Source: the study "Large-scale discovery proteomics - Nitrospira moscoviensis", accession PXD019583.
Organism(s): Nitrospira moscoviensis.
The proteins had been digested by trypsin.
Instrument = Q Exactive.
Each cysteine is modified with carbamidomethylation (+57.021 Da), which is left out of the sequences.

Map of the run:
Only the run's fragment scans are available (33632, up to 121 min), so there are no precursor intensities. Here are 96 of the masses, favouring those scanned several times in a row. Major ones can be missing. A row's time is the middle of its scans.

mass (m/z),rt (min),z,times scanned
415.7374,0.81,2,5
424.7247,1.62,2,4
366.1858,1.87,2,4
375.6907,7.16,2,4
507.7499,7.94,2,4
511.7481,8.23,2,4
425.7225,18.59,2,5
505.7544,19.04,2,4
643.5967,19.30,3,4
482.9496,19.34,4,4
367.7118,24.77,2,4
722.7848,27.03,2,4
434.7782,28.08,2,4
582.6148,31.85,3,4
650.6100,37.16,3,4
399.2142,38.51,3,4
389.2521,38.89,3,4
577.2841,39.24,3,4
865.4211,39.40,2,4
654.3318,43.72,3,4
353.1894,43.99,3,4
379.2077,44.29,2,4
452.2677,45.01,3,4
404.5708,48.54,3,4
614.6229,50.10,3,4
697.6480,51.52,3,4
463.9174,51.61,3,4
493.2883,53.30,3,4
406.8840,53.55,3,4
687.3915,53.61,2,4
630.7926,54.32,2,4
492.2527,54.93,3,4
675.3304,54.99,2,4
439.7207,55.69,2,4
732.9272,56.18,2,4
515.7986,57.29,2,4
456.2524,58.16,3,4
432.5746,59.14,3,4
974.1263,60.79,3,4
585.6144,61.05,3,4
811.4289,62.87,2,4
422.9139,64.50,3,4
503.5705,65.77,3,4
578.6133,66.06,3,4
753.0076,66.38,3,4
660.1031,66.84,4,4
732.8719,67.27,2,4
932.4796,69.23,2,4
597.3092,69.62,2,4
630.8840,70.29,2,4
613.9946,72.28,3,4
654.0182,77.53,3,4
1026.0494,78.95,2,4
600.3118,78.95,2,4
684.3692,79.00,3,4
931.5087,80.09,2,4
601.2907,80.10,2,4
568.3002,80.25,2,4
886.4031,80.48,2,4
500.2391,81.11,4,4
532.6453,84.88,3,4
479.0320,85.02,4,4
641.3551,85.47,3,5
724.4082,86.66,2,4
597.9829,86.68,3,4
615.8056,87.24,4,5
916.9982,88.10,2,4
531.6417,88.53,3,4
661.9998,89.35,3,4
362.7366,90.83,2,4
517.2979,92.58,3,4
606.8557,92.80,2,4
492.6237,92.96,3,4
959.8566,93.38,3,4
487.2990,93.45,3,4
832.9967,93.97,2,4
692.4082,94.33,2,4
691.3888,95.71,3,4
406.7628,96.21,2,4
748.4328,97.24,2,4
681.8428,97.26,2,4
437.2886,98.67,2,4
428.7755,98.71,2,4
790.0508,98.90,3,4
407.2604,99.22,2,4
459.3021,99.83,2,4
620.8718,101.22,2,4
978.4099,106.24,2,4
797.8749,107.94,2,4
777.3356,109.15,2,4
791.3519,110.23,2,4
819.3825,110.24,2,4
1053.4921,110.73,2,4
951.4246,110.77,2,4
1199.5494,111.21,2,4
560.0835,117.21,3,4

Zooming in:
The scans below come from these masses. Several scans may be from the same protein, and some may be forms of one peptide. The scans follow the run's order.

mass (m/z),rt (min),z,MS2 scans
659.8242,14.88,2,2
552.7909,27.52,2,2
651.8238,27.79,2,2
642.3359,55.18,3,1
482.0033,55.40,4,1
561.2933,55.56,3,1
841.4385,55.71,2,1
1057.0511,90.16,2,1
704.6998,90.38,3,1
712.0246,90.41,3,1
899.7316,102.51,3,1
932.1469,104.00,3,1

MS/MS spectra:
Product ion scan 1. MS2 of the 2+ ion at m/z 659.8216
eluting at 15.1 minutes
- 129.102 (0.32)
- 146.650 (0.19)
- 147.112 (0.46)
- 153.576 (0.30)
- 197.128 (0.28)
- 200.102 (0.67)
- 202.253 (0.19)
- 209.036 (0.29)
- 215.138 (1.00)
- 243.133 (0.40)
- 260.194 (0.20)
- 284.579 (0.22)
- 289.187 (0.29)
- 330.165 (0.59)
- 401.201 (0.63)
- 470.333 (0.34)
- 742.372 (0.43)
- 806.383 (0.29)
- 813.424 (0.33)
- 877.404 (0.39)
Call: ELAQAGNM[Oxidation]AQAAK
Probability: 0.90
Alternative assignments: none found
Source protein: NmrA-like family domain-containing protein 1 (NMRAL, A0A0K2GHQ7)
Ions assigned:
| m/z | ion |
|---|---|
| 215.138 | a2+ |
| 147.112 | y1+ |
| 243.133 | b2+ |
| 877.404 | y9+ |
| 813.424 | y9-CH4SO+ |
| 129.102 | y1-H2O+ |
| 289.187 | y3+ |
| 806.383 | y8+ |

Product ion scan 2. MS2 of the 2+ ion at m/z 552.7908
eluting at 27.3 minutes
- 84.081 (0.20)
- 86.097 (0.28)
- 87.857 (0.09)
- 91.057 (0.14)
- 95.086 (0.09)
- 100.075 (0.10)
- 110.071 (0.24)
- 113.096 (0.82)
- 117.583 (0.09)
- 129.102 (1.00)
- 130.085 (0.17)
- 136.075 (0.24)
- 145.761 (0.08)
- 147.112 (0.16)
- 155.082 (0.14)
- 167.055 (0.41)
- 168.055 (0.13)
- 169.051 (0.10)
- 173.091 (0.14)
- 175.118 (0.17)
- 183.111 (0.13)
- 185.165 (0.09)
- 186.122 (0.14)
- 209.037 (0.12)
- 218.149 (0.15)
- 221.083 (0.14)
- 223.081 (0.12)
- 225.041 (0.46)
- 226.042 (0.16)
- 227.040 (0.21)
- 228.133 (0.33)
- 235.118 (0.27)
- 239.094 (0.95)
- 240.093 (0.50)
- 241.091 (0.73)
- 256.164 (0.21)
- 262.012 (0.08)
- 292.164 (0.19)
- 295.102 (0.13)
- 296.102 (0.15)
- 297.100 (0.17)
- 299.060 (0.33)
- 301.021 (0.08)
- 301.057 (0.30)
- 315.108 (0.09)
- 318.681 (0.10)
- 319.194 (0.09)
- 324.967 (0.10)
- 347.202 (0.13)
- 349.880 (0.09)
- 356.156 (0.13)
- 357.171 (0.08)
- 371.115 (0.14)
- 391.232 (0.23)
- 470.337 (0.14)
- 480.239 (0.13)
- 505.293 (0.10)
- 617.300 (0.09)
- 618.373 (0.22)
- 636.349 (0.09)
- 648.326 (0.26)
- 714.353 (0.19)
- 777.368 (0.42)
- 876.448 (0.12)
Call: YKVPHFDAK
Probability: 0.90
Alternative assignments: none found
Source protein: NmrA-like family domain-containing protein 1 (NMRAL, A0A0K2GHQ7)
Ions assigned:
| m/z | ion |
|---|---|
| 129.102 | y1-H2O+ |
| 110.071 | immonium H |
| 136.075 | immonium Y |
| 391.232 | b3+ |
| 84.081 | immonium K-NH3 |
| 292.164 | b2+ |
| 714.353 | y6+ |
| 130.085 | y1-NH3+ |
| 147.112 | y1+ |
| 218.149 | y2+ |
| 480.239 | y4+ |
| 617.300 | y5+ |

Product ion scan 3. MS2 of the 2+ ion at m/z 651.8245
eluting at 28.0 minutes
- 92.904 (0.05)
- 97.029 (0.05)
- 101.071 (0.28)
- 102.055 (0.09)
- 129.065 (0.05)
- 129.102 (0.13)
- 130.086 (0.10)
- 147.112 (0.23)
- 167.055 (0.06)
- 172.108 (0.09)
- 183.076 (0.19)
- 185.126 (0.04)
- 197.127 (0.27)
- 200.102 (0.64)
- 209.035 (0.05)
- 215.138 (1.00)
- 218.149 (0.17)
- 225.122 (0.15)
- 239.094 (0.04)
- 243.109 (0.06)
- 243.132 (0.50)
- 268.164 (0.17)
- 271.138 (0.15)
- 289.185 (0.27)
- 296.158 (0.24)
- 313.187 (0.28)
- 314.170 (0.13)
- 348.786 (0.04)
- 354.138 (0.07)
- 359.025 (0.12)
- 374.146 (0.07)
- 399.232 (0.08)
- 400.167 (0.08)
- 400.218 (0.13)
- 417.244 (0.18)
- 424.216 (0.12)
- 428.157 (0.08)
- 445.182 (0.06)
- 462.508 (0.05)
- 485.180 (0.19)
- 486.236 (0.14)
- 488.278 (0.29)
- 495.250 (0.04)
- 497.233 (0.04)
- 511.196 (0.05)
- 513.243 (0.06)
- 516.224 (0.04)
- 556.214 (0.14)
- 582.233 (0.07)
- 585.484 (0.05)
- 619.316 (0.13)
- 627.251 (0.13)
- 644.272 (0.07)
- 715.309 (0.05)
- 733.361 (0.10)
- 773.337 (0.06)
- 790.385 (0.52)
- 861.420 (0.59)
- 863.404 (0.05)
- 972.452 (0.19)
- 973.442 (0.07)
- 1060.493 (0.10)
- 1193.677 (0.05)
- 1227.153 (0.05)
Relative to scan 1, this peptide measures about 15.99 Da lighter. The peaks in common include that scan's b2+, y1+ and y3+. Shifted by that mass: that scan's y8+ to 790.385, y9+ to 861.420.
Call: ELAQAGNMAQAAK
Probability: 0.99
Alternative assignments: none found
Source protein: NmrA-like family domain-containing protein 1 (NMRAL, A0A0K2GHQ7)
Ions assigned:
| m/z | ion |
|---|---|
| 215.138 | a2+ |
| 200.102 | internal AQ |
| 861.420 | y9+ |
| 790.385 | y8+ |
| 243.132 | b2+ |
| 488.278 | y5+ |
| 101.071 | immonium Q |
| 313.187 | internal LAQ |
| 289.185 | y3+ |
| 296.158 | b3-H2O+ |
| 147.112 | y1+ |
| 972.452 | y10-NH3+ |
| 417.244 | y4+ |
| 218.149 | y2+ |
| 271.138 | internal AQA |
| 225.122 | b2-H2O+ |
| 400.218 | y4-NH3+ |
| 314.170 | b3+ |
| 619.316 | y6+ |
| 129.102 | y1-H2O+ |
| 424.216 | b4-H2O+ |
| 130.086 | y1-NH3+ |
| 733.361 | y7+ |
| 172.108 | internal AQ-CO |
| 102.055 | a1+ |
| 399.232 | y4-H2O+ |
| 374.146 | internal AGNM |
| 243.109 | internal AGN |
| 445.182 | internal NMAQ |
| 129.065 | internal AG |
| 185.126 | internal LA |

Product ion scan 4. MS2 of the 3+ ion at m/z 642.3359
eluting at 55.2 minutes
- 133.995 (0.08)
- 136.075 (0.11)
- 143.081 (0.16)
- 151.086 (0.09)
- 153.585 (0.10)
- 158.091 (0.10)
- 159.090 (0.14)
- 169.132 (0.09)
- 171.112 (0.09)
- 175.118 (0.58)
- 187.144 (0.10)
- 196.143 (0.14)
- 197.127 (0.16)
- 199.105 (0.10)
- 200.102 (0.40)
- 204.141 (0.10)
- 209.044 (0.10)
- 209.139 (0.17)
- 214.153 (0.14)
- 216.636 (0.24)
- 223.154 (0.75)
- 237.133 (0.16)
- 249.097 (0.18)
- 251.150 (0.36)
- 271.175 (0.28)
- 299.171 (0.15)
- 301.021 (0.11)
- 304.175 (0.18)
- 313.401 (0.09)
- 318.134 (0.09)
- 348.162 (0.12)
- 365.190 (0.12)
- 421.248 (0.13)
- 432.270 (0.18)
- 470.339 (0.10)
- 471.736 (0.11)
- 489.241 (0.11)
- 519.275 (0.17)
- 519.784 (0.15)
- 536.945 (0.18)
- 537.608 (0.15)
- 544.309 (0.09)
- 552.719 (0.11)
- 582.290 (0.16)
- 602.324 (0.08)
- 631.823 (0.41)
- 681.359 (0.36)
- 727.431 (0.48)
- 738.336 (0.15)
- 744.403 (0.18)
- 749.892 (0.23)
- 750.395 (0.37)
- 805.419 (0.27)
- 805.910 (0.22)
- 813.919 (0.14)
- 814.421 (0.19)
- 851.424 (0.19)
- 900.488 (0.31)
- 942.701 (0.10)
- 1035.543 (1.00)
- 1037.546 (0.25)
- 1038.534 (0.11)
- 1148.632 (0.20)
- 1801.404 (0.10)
Call: AAGVQHVVWSTLEDTRR
Probability: 0.99
Alternative assignments: none found
Source protein: NmrA-like family domain-containing protein 1 (NMRAL, A0A0K2GHQ7)
Ions assigned:
| m/z | ion |
|---|---|
| 1035.543 | b10+ |
| 175.118 | y1+ |
| 631.823 | y10++ |
| 200.102 | b3+ |
| 750.395 | y12++ M+1 |
| 681.359 | y11++ |
| 271.175 | a4+ |
| 216.636 | y3++ |
| 749.892 | y12++ |
| 814.421 | y13++ M+1 |
| 432.270 | y3+ |
| 744.403 | b8-H2O+ |
| 582.290 | y9++ |
| 143.081 | b2+ |
| 299.171 | b4+ |
| 159.090 | immonium W |
| 813.919 | y13++ |
| 365.190 | internal VQH |
| 158.091 | y1-NH3+ |

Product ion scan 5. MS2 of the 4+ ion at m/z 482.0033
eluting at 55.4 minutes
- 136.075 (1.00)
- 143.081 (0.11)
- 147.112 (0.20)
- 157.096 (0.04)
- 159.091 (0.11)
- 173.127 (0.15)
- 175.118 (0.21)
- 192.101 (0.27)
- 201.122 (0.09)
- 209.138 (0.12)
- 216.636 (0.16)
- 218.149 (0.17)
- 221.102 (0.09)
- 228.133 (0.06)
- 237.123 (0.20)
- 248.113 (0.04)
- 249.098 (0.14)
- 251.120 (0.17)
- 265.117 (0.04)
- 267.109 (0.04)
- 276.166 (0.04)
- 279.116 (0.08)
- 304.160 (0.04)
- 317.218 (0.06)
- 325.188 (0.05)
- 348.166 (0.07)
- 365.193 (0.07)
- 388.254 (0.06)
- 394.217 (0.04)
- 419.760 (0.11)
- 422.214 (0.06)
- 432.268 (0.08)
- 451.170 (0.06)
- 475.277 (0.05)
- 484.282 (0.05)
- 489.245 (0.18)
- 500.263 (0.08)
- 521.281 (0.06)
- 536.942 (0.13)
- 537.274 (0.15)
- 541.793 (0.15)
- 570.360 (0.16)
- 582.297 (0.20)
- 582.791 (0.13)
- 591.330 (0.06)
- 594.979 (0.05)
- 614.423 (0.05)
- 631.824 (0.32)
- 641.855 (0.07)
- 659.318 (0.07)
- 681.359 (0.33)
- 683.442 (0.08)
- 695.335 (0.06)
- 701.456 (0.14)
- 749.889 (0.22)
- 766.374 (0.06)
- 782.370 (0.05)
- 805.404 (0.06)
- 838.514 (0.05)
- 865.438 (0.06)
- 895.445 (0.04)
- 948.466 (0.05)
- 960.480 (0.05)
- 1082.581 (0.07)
The same neutral mass as scan 4, in a different charge state and at about the same time. Recurring here: scan 4's b2+, y1+, y3+, y3++, y9++, y10++, y11++ and y12++.
Call: AAGVQHVVWSTLEDTRR
Probability: 0.99
Alternative assignments: none found
Source protein: NmrA-like family domain-containing protein 1 (NMRAL, A0A0K2GHQ7)
Ions assigned:
| m/z | ion |
|---|---|
| 681.359 | y11++ |
| 631.824 | y10++ |
| 749.889 | y12++ |
| 175.118 | y1+ |
| 582.297 | y9++ |
| 489.245 | y8++ |
| 216.636 | y3++ |
| 159.091 | immonium W |
| 143.081 | b2+ |
| 500.263 | y12+++ |
| 432.268 | y3+ |
| 659.318 | y5-NH3+ |
| 365.193 | internal VQH |
| 805.404 | y13-NH3++ |
| 228.133 | internal AGV |
| 422.214 | internal GVQH |
| 960.480 | y8-NH3+ |
| 594.979 | y15+++ |

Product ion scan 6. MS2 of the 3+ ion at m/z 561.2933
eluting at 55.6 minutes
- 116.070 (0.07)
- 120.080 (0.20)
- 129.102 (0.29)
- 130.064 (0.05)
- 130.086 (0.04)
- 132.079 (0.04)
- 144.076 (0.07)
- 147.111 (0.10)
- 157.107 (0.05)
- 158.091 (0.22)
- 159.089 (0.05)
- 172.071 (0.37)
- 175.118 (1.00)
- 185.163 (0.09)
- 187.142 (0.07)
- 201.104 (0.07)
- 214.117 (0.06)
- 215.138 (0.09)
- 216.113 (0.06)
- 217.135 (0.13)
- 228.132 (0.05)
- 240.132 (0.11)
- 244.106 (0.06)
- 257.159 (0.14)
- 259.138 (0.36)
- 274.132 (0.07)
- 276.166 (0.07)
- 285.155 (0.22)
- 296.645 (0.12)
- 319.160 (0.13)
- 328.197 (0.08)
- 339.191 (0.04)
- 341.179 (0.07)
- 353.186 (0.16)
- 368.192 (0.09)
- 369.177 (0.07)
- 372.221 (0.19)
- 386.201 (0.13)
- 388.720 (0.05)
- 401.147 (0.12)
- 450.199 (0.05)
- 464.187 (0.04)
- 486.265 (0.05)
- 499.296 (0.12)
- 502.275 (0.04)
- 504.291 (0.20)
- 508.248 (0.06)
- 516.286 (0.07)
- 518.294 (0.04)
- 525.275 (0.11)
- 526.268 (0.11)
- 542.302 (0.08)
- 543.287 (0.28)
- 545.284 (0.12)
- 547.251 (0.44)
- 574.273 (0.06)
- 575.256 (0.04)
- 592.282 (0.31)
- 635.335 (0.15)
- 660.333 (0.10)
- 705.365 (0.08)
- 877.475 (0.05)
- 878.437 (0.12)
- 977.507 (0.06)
Call: KGPDGHLVFALPMGDK
Probability: 0.99
Alternative assignments: none found
Source protein: NmrA-like family domain-containing protein 1 (NMRAL, A0A0K2GHQ7)
Ions assigned:
| m/z | ion |
|---|---|
| 547.251 | y5+ |
| 592.282 | b6+ |
| 129.102 | y1-H2O+ |
| 120.080 | immonium F |
| 353.186 | b7++ |
| 319.160 | y3+ |
| 401.147 | internal PMGD |
| 296.645 | b6++ |
| 878.437 | y8+ |
| 147.111 | y1+ |
| 660.333 | y6+ |
| 705.365 | b7+ |
| 274.132 | y5++ |
| 574.273 | b6-H2O+ |
| 977.507 | y9+ |
| 450.199 | y4+ |
| 575.256 | b6-NH3+ |
| 130.086 | y1-NH3+ |

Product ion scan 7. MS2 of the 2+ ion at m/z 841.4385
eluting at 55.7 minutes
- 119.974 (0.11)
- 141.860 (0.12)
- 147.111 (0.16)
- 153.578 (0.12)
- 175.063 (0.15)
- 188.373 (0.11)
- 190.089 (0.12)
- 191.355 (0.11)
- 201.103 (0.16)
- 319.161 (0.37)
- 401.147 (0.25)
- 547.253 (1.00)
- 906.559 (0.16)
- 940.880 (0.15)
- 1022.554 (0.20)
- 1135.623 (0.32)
Same neutral mass as scan 6, in a different charge state and at about the same time. Shared peaks include scan 6's y1+, y3+ and y5+.
Call: KGPDGHLVFALPMGDK
Probability: 0.90
Alternative assignments: none found
Source protein: NmrA-like family domain-containing protein 1 (NMRAL, A0A0K2GHQ7)
Ions assigned:
| m/z | ion |
|---|---|
| 547.253 | y5+ |
| 319.161 | y3+ |
| 1135.623 | b11+ |
| 401.147 | internal PMGD |
| 147.111 | y1+ |

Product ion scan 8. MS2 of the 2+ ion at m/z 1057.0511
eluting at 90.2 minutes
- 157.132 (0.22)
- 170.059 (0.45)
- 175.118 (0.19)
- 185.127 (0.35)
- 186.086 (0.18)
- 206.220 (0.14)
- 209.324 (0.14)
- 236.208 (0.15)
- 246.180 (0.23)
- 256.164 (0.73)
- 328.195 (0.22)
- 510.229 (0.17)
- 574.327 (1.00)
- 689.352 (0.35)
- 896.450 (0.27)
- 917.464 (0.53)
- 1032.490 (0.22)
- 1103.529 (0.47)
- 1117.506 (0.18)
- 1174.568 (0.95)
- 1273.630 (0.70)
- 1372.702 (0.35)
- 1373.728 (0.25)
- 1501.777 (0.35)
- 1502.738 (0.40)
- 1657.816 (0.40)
Call: ALAAQGVEVVAADLDDGASLAR picked at isotope +1
Probability: 0.99
Alternative assignments: none found
Source protein: NmrA-like family domain-containing protein 1 (NMRAL, A0A0K2GHQ7)
Ions assigned:
| m/z | ion |
|---|---|
| 574.327 | y6+ |
| 1174.568 | y12+ |
| 256.164 | b3+ |
| 1273.630 | y13+ |
| 917.464 | y9+ |
| 1103.529 | y11+ |
| 1657.816 | y17+ |
| 185.127 | b2+ |
| 1372.702 | y14+ |
| 689.352 | y7+ |
| 157.132 | a2+ |
| 1032.490 | y10+ |
| 175.118 | y1+ |
| 186.086 | internal QG |

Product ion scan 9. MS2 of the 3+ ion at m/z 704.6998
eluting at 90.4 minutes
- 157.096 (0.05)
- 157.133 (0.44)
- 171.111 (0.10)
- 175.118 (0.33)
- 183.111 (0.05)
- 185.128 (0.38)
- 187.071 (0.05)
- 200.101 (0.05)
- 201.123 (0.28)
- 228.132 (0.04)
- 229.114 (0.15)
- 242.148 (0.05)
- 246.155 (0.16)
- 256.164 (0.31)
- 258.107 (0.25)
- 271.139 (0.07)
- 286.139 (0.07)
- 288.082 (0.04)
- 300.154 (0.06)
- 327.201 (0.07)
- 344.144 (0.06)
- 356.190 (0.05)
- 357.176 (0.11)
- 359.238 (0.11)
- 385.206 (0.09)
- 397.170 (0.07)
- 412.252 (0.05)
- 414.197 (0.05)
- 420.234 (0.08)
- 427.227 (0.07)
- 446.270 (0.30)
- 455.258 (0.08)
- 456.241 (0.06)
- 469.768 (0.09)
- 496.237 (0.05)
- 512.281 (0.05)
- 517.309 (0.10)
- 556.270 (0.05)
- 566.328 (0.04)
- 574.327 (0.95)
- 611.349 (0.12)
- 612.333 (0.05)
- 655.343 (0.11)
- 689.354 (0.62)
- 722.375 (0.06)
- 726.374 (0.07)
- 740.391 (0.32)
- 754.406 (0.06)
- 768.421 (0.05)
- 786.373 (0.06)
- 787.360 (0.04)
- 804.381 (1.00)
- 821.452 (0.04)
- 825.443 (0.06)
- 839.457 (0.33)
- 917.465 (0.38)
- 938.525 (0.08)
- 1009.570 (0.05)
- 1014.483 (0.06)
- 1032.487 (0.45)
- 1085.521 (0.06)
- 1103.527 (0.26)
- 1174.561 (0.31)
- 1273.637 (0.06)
Call: ALAAQGVEVVAADLDDGASLAR
Probability: 0.99
Alternative assignments: none found
Source protein: NmrA-like family domain-containing protein 1 (NMRAL, A0A0K2GHQ7)
Ions assigned:
| m/z | ion |
|---|---|
| 804.381 | y8+ |
| 574.327 | y6+ |
| 689.354 | y7+ |
| 1032.487 | y10+ |
| 157.133 | a2+ |
| 185.128 | b2+ |
| 917.465 | y9+ |
| 175.118 | y1+ |
| 839.457 | b9+ |
| 740.391 | b8+ |
| 256.164 | b3+ |
| 1174.561 | y12+ |
| 446.270 | y4+ |
| 201.123 | internal SL |
| 1103.527 | y11+ |
| 258.107 | internal AAD |
| 246.155 | y2+ |
| 611.349 | b7+ |
| 359.238 | y3+ |
| 357.176 | internal VAAD |
| 517.309 | y5+ |
| 171.111 | internal VA |
| 385.206 | internal GVEV |
| 938.525 | b10+ |
| 455.258 | b5+ |
| 327.201 | b4+ |
| 271.139 | internal AAQ |
| 286.139 | internal GVE |
| 786.373 | y8-H2O+ |
| 722.375 | b8-H2O+ |
| 300.154 | internal ADL |
| 1014.483 | y10-H2O+ |
| 1273.637 | y13+ |
| 344.144 | internal DLD |
| 1085.521 | y11-H2O+ |
| 187.071 | internal AD |
| 200.101 | internal AQ |
| 1009.570 | b11+ |
| 183.111 | internal SL-H2O |
| 157.096 | internal GV |
| 356.190 | internal AQGV |
| 242.148 | internal VAA |
| 414.197 | internal QGVE |
| 512.281 | b6+ |
| 821.452 | b9-H2O+ |
| 288.082 | internal DDG |
| 787.360 | y8-NH3+ |

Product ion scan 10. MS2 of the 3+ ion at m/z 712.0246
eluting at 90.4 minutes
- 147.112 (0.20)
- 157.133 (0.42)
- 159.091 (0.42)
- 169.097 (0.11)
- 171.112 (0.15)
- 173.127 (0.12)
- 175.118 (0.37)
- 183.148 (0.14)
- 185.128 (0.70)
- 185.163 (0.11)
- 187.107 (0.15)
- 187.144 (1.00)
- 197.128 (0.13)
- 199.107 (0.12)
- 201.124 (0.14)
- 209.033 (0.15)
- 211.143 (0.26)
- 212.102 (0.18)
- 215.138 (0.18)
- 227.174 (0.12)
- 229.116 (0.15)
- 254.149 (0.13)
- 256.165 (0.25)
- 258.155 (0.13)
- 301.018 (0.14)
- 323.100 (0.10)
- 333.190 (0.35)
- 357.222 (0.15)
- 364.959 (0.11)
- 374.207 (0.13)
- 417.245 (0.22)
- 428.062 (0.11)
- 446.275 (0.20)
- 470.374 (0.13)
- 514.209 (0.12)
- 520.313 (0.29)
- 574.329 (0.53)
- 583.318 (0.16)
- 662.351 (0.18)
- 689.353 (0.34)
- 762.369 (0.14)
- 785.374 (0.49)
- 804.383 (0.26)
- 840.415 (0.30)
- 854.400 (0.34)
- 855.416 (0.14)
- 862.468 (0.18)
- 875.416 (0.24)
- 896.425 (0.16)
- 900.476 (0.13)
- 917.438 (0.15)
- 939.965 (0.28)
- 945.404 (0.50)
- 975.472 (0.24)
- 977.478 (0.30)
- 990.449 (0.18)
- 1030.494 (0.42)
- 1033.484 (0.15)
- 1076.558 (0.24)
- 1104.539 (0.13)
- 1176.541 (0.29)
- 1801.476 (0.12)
Call: TRVPESDCIVDSLTDIWK
Probability: 0.90
Alternative assignments: none found
Ions assigned:
| m/z | ion |
|---|---|
| 945.404 | b8+ |
| 785.374 | b7+ |
| 159.091 | immonium W |
| 333.190 | y2+ |
| 977.478 | y8+ |
| 1076.558 | y9+ |
| 446.275 | y3+ |
| 147.112 | y1+ |
| 862.468 | y7+ |
| 662.351 | y5+ |
| 583.318 | b5+ |
| 357.222 | b3+ |
| 258.155 | b2+ |

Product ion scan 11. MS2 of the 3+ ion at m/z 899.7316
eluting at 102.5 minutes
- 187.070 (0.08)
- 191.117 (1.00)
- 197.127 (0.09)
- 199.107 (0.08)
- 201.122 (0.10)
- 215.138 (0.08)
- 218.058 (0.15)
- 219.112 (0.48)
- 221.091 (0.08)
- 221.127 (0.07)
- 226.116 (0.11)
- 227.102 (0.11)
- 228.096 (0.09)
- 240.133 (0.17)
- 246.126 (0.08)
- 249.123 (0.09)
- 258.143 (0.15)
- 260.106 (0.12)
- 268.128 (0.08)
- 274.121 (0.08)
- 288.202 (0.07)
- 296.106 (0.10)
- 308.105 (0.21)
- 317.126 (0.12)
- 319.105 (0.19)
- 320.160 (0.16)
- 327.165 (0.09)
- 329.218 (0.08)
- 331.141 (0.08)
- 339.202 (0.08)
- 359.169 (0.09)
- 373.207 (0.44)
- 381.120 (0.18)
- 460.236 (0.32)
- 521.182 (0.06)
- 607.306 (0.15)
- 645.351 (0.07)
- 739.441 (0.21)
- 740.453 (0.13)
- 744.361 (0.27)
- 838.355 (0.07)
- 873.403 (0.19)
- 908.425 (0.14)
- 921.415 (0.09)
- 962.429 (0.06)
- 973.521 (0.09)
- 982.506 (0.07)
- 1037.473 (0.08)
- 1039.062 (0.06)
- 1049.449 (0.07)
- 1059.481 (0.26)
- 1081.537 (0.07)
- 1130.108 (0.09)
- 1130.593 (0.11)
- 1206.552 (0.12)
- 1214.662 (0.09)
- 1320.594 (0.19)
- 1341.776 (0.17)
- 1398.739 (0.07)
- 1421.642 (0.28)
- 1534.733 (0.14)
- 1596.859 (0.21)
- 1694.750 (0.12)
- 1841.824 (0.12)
Call: AFTGCYGVFCLTNFWEHFSPEK
Probability: 0.99
Alternative assignments: none found
Source protein: NmrA-like family domain-containing protein 1 (NMRAL, A0A0K2GHQ7)
Ions assigned:
| m/z | ion |
|---|---|
| 191.117 | a2+ |
| 219.112 | b2+ |
| 373.207 | y3+ |
| 460.236 | y4+ |
| 1421.642 | y11+ |
| 744.361 | y6+ |
| 1059.481 | y8+ |
| 308.105 | internal FC |
| 873.403 | y7+ |
| 1320.594 | y10+ |
| 319.105 | internal TGC |
| 381.120 | internal GCY |
| 320.160 | b3+ |
| 607.306 | y5+ |
| 258.143 | y2-H2O+ |
| 218.058 | internal GC |
| 1534.733 | y12+ |
| 1694.750 | y13+ |
| 1206.552 | y9+ |
| 1841.824 | y14+ |
| 227.102 | internal PE |
| 197.127 | internal LT-H2O |
| 249.123 | internal FT |
| 359.169 | b4-H2O+ |
| 921.415 | y14++ |
| 221.091 | internal YG |
| 246.126 | internal CL-CO |
| 199.107 | internal PE-CO |
| 274.121 | internal CL |
| 215.138 | internal LT |
| 838.355 | b8-H2O+ |
| 221.127 | internal FT-CO |
| 962.429 | y15-NH3++ |

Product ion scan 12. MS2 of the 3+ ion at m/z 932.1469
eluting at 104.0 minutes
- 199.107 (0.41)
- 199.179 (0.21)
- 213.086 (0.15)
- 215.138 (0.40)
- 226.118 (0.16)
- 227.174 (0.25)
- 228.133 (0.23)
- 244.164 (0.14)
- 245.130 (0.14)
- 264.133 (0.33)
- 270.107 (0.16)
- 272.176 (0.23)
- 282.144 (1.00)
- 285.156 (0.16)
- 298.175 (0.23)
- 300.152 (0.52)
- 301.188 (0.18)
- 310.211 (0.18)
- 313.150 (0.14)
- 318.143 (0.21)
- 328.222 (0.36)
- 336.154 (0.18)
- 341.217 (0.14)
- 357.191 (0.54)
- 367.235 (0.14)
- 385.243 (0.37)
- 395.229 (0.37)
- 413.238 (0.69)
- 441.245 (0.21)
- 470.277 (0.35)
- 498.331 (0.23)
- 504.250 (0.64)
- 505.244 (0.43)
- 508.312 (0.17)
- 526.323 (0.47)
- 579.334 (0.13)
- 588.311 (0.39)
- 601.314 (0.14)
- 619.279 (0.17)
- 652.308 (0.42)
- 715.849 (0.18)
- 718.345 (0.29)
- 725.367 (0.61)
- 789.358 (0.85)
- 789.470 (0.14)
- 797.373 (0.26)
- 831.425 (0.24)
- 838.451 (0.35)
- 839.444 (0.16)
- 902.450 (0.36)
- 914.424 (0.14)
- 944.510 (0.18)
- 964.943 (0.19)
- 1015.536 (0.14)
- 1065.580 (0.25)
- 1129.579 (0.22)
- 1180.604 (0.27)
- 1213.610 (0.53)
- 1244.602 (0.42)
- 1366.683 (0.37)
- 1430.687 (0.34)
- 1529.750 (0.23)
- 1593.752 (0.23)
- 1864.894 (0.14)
Call: AGVPTTLLLTSFYWDNLIHFGM[Oxidation]GPK
Probability: 0.99
Alternative assignments: none found
Source protein: NmrA-like family domain-containing protein 1 (NMRAL, A0A0K2GHQ7)
Ions assigned:
| m/z | ion |
|---|---|
| 282.144 | internal PTT-H2O |
| 789.358 | y7+ |
| 413.238 | internal PTTL |
| 725.367 | y7-CH4SO+ |
| 300.152 | internal PTT |
| 526.323 | internal PTTLL |
| 505.244 | y5+ |
| 652.308 | y6+ |
| 1244.602 | y11+ |
| 588.311 | y6-CH4SO+ |
| 1366.683 | y12-CH4SO+ |
| 328.222 | internal TLL |
| 902.450 | y8+ |
| 838.451 | y8-CH4SO+ |
| 1430.687 | y12+ |
| 1180.604 | y11-CH4SO+ |
| 797.373 | y13++ |
| 1065.580 | y10-CH4SO+ |
| 1529.750 | y13-CH4SO+ |
| 298.175 | internal VPT |
| 228.133 | b3+ |
| 1593.752 | y13+ |
| 1129.579 | y10+ |
| 318.143 | y6-NH3++ |
| 441.245 | y5-CH4SO+ |
| 964.943 | y16++ |
| 310.211 | internal TLL-H2O |
| 301.188 | y3+ |
| 336.154 | internal TSF |
| 715.849 | y12++ |
| 341.217 | internal NLI |
| 1015.536 | y9+ |
| 244.164 | y2+ |
| 1864.894 | y16-CH4SO+ |
| 914.424 | y15++ |

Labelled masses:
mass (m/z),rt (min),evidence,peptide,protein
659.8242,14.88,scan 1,ELAQAGNM[Oxidation]AQAAK,NMRAL
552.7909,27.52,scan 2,YKVPHFDAK,NMRAL
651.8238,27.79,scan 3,ELAQAGNMAQAAK,NMRAL
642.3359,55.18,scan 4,AAGVQHVVWSTLEDTRR,NMRAL
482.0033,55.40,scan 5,AAGVQHVVWSTLEDTRR,NMRAL
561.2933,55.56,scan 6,KGPDGHLVFALPMGDK,NMRAL
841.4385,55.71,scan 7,KGPDGHLVFALPMGDK,NMRAL
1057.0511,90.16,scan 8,ALAAQGVEVVAADLDDGASLAR picked at isotope +1,NMRAL
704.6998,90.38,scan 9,ALAAQGVEVVAADLDDGASLAR,NMRAL
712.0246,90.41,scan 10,TRVPESDCIVDSLTDIWK,-
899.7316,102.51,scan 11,AFTGCYGVFCLTNFWEHFSPEK,NMRAL
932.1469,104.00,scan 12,AGVPTTLLLTSFYWDNLIHFGM[Oxidation]GPK,NMRAL

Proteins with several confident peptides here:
- Scans 1, 2, 3, 4, 5, 6, 7, 8, 9, 11 and 12: 7 peptides of NmrA-like family domain-containing protein 1 (NMRAL, A0A0K2GHQ7). These scans cover residues 48-121, 137-145 and 155-195 of its 316 residues.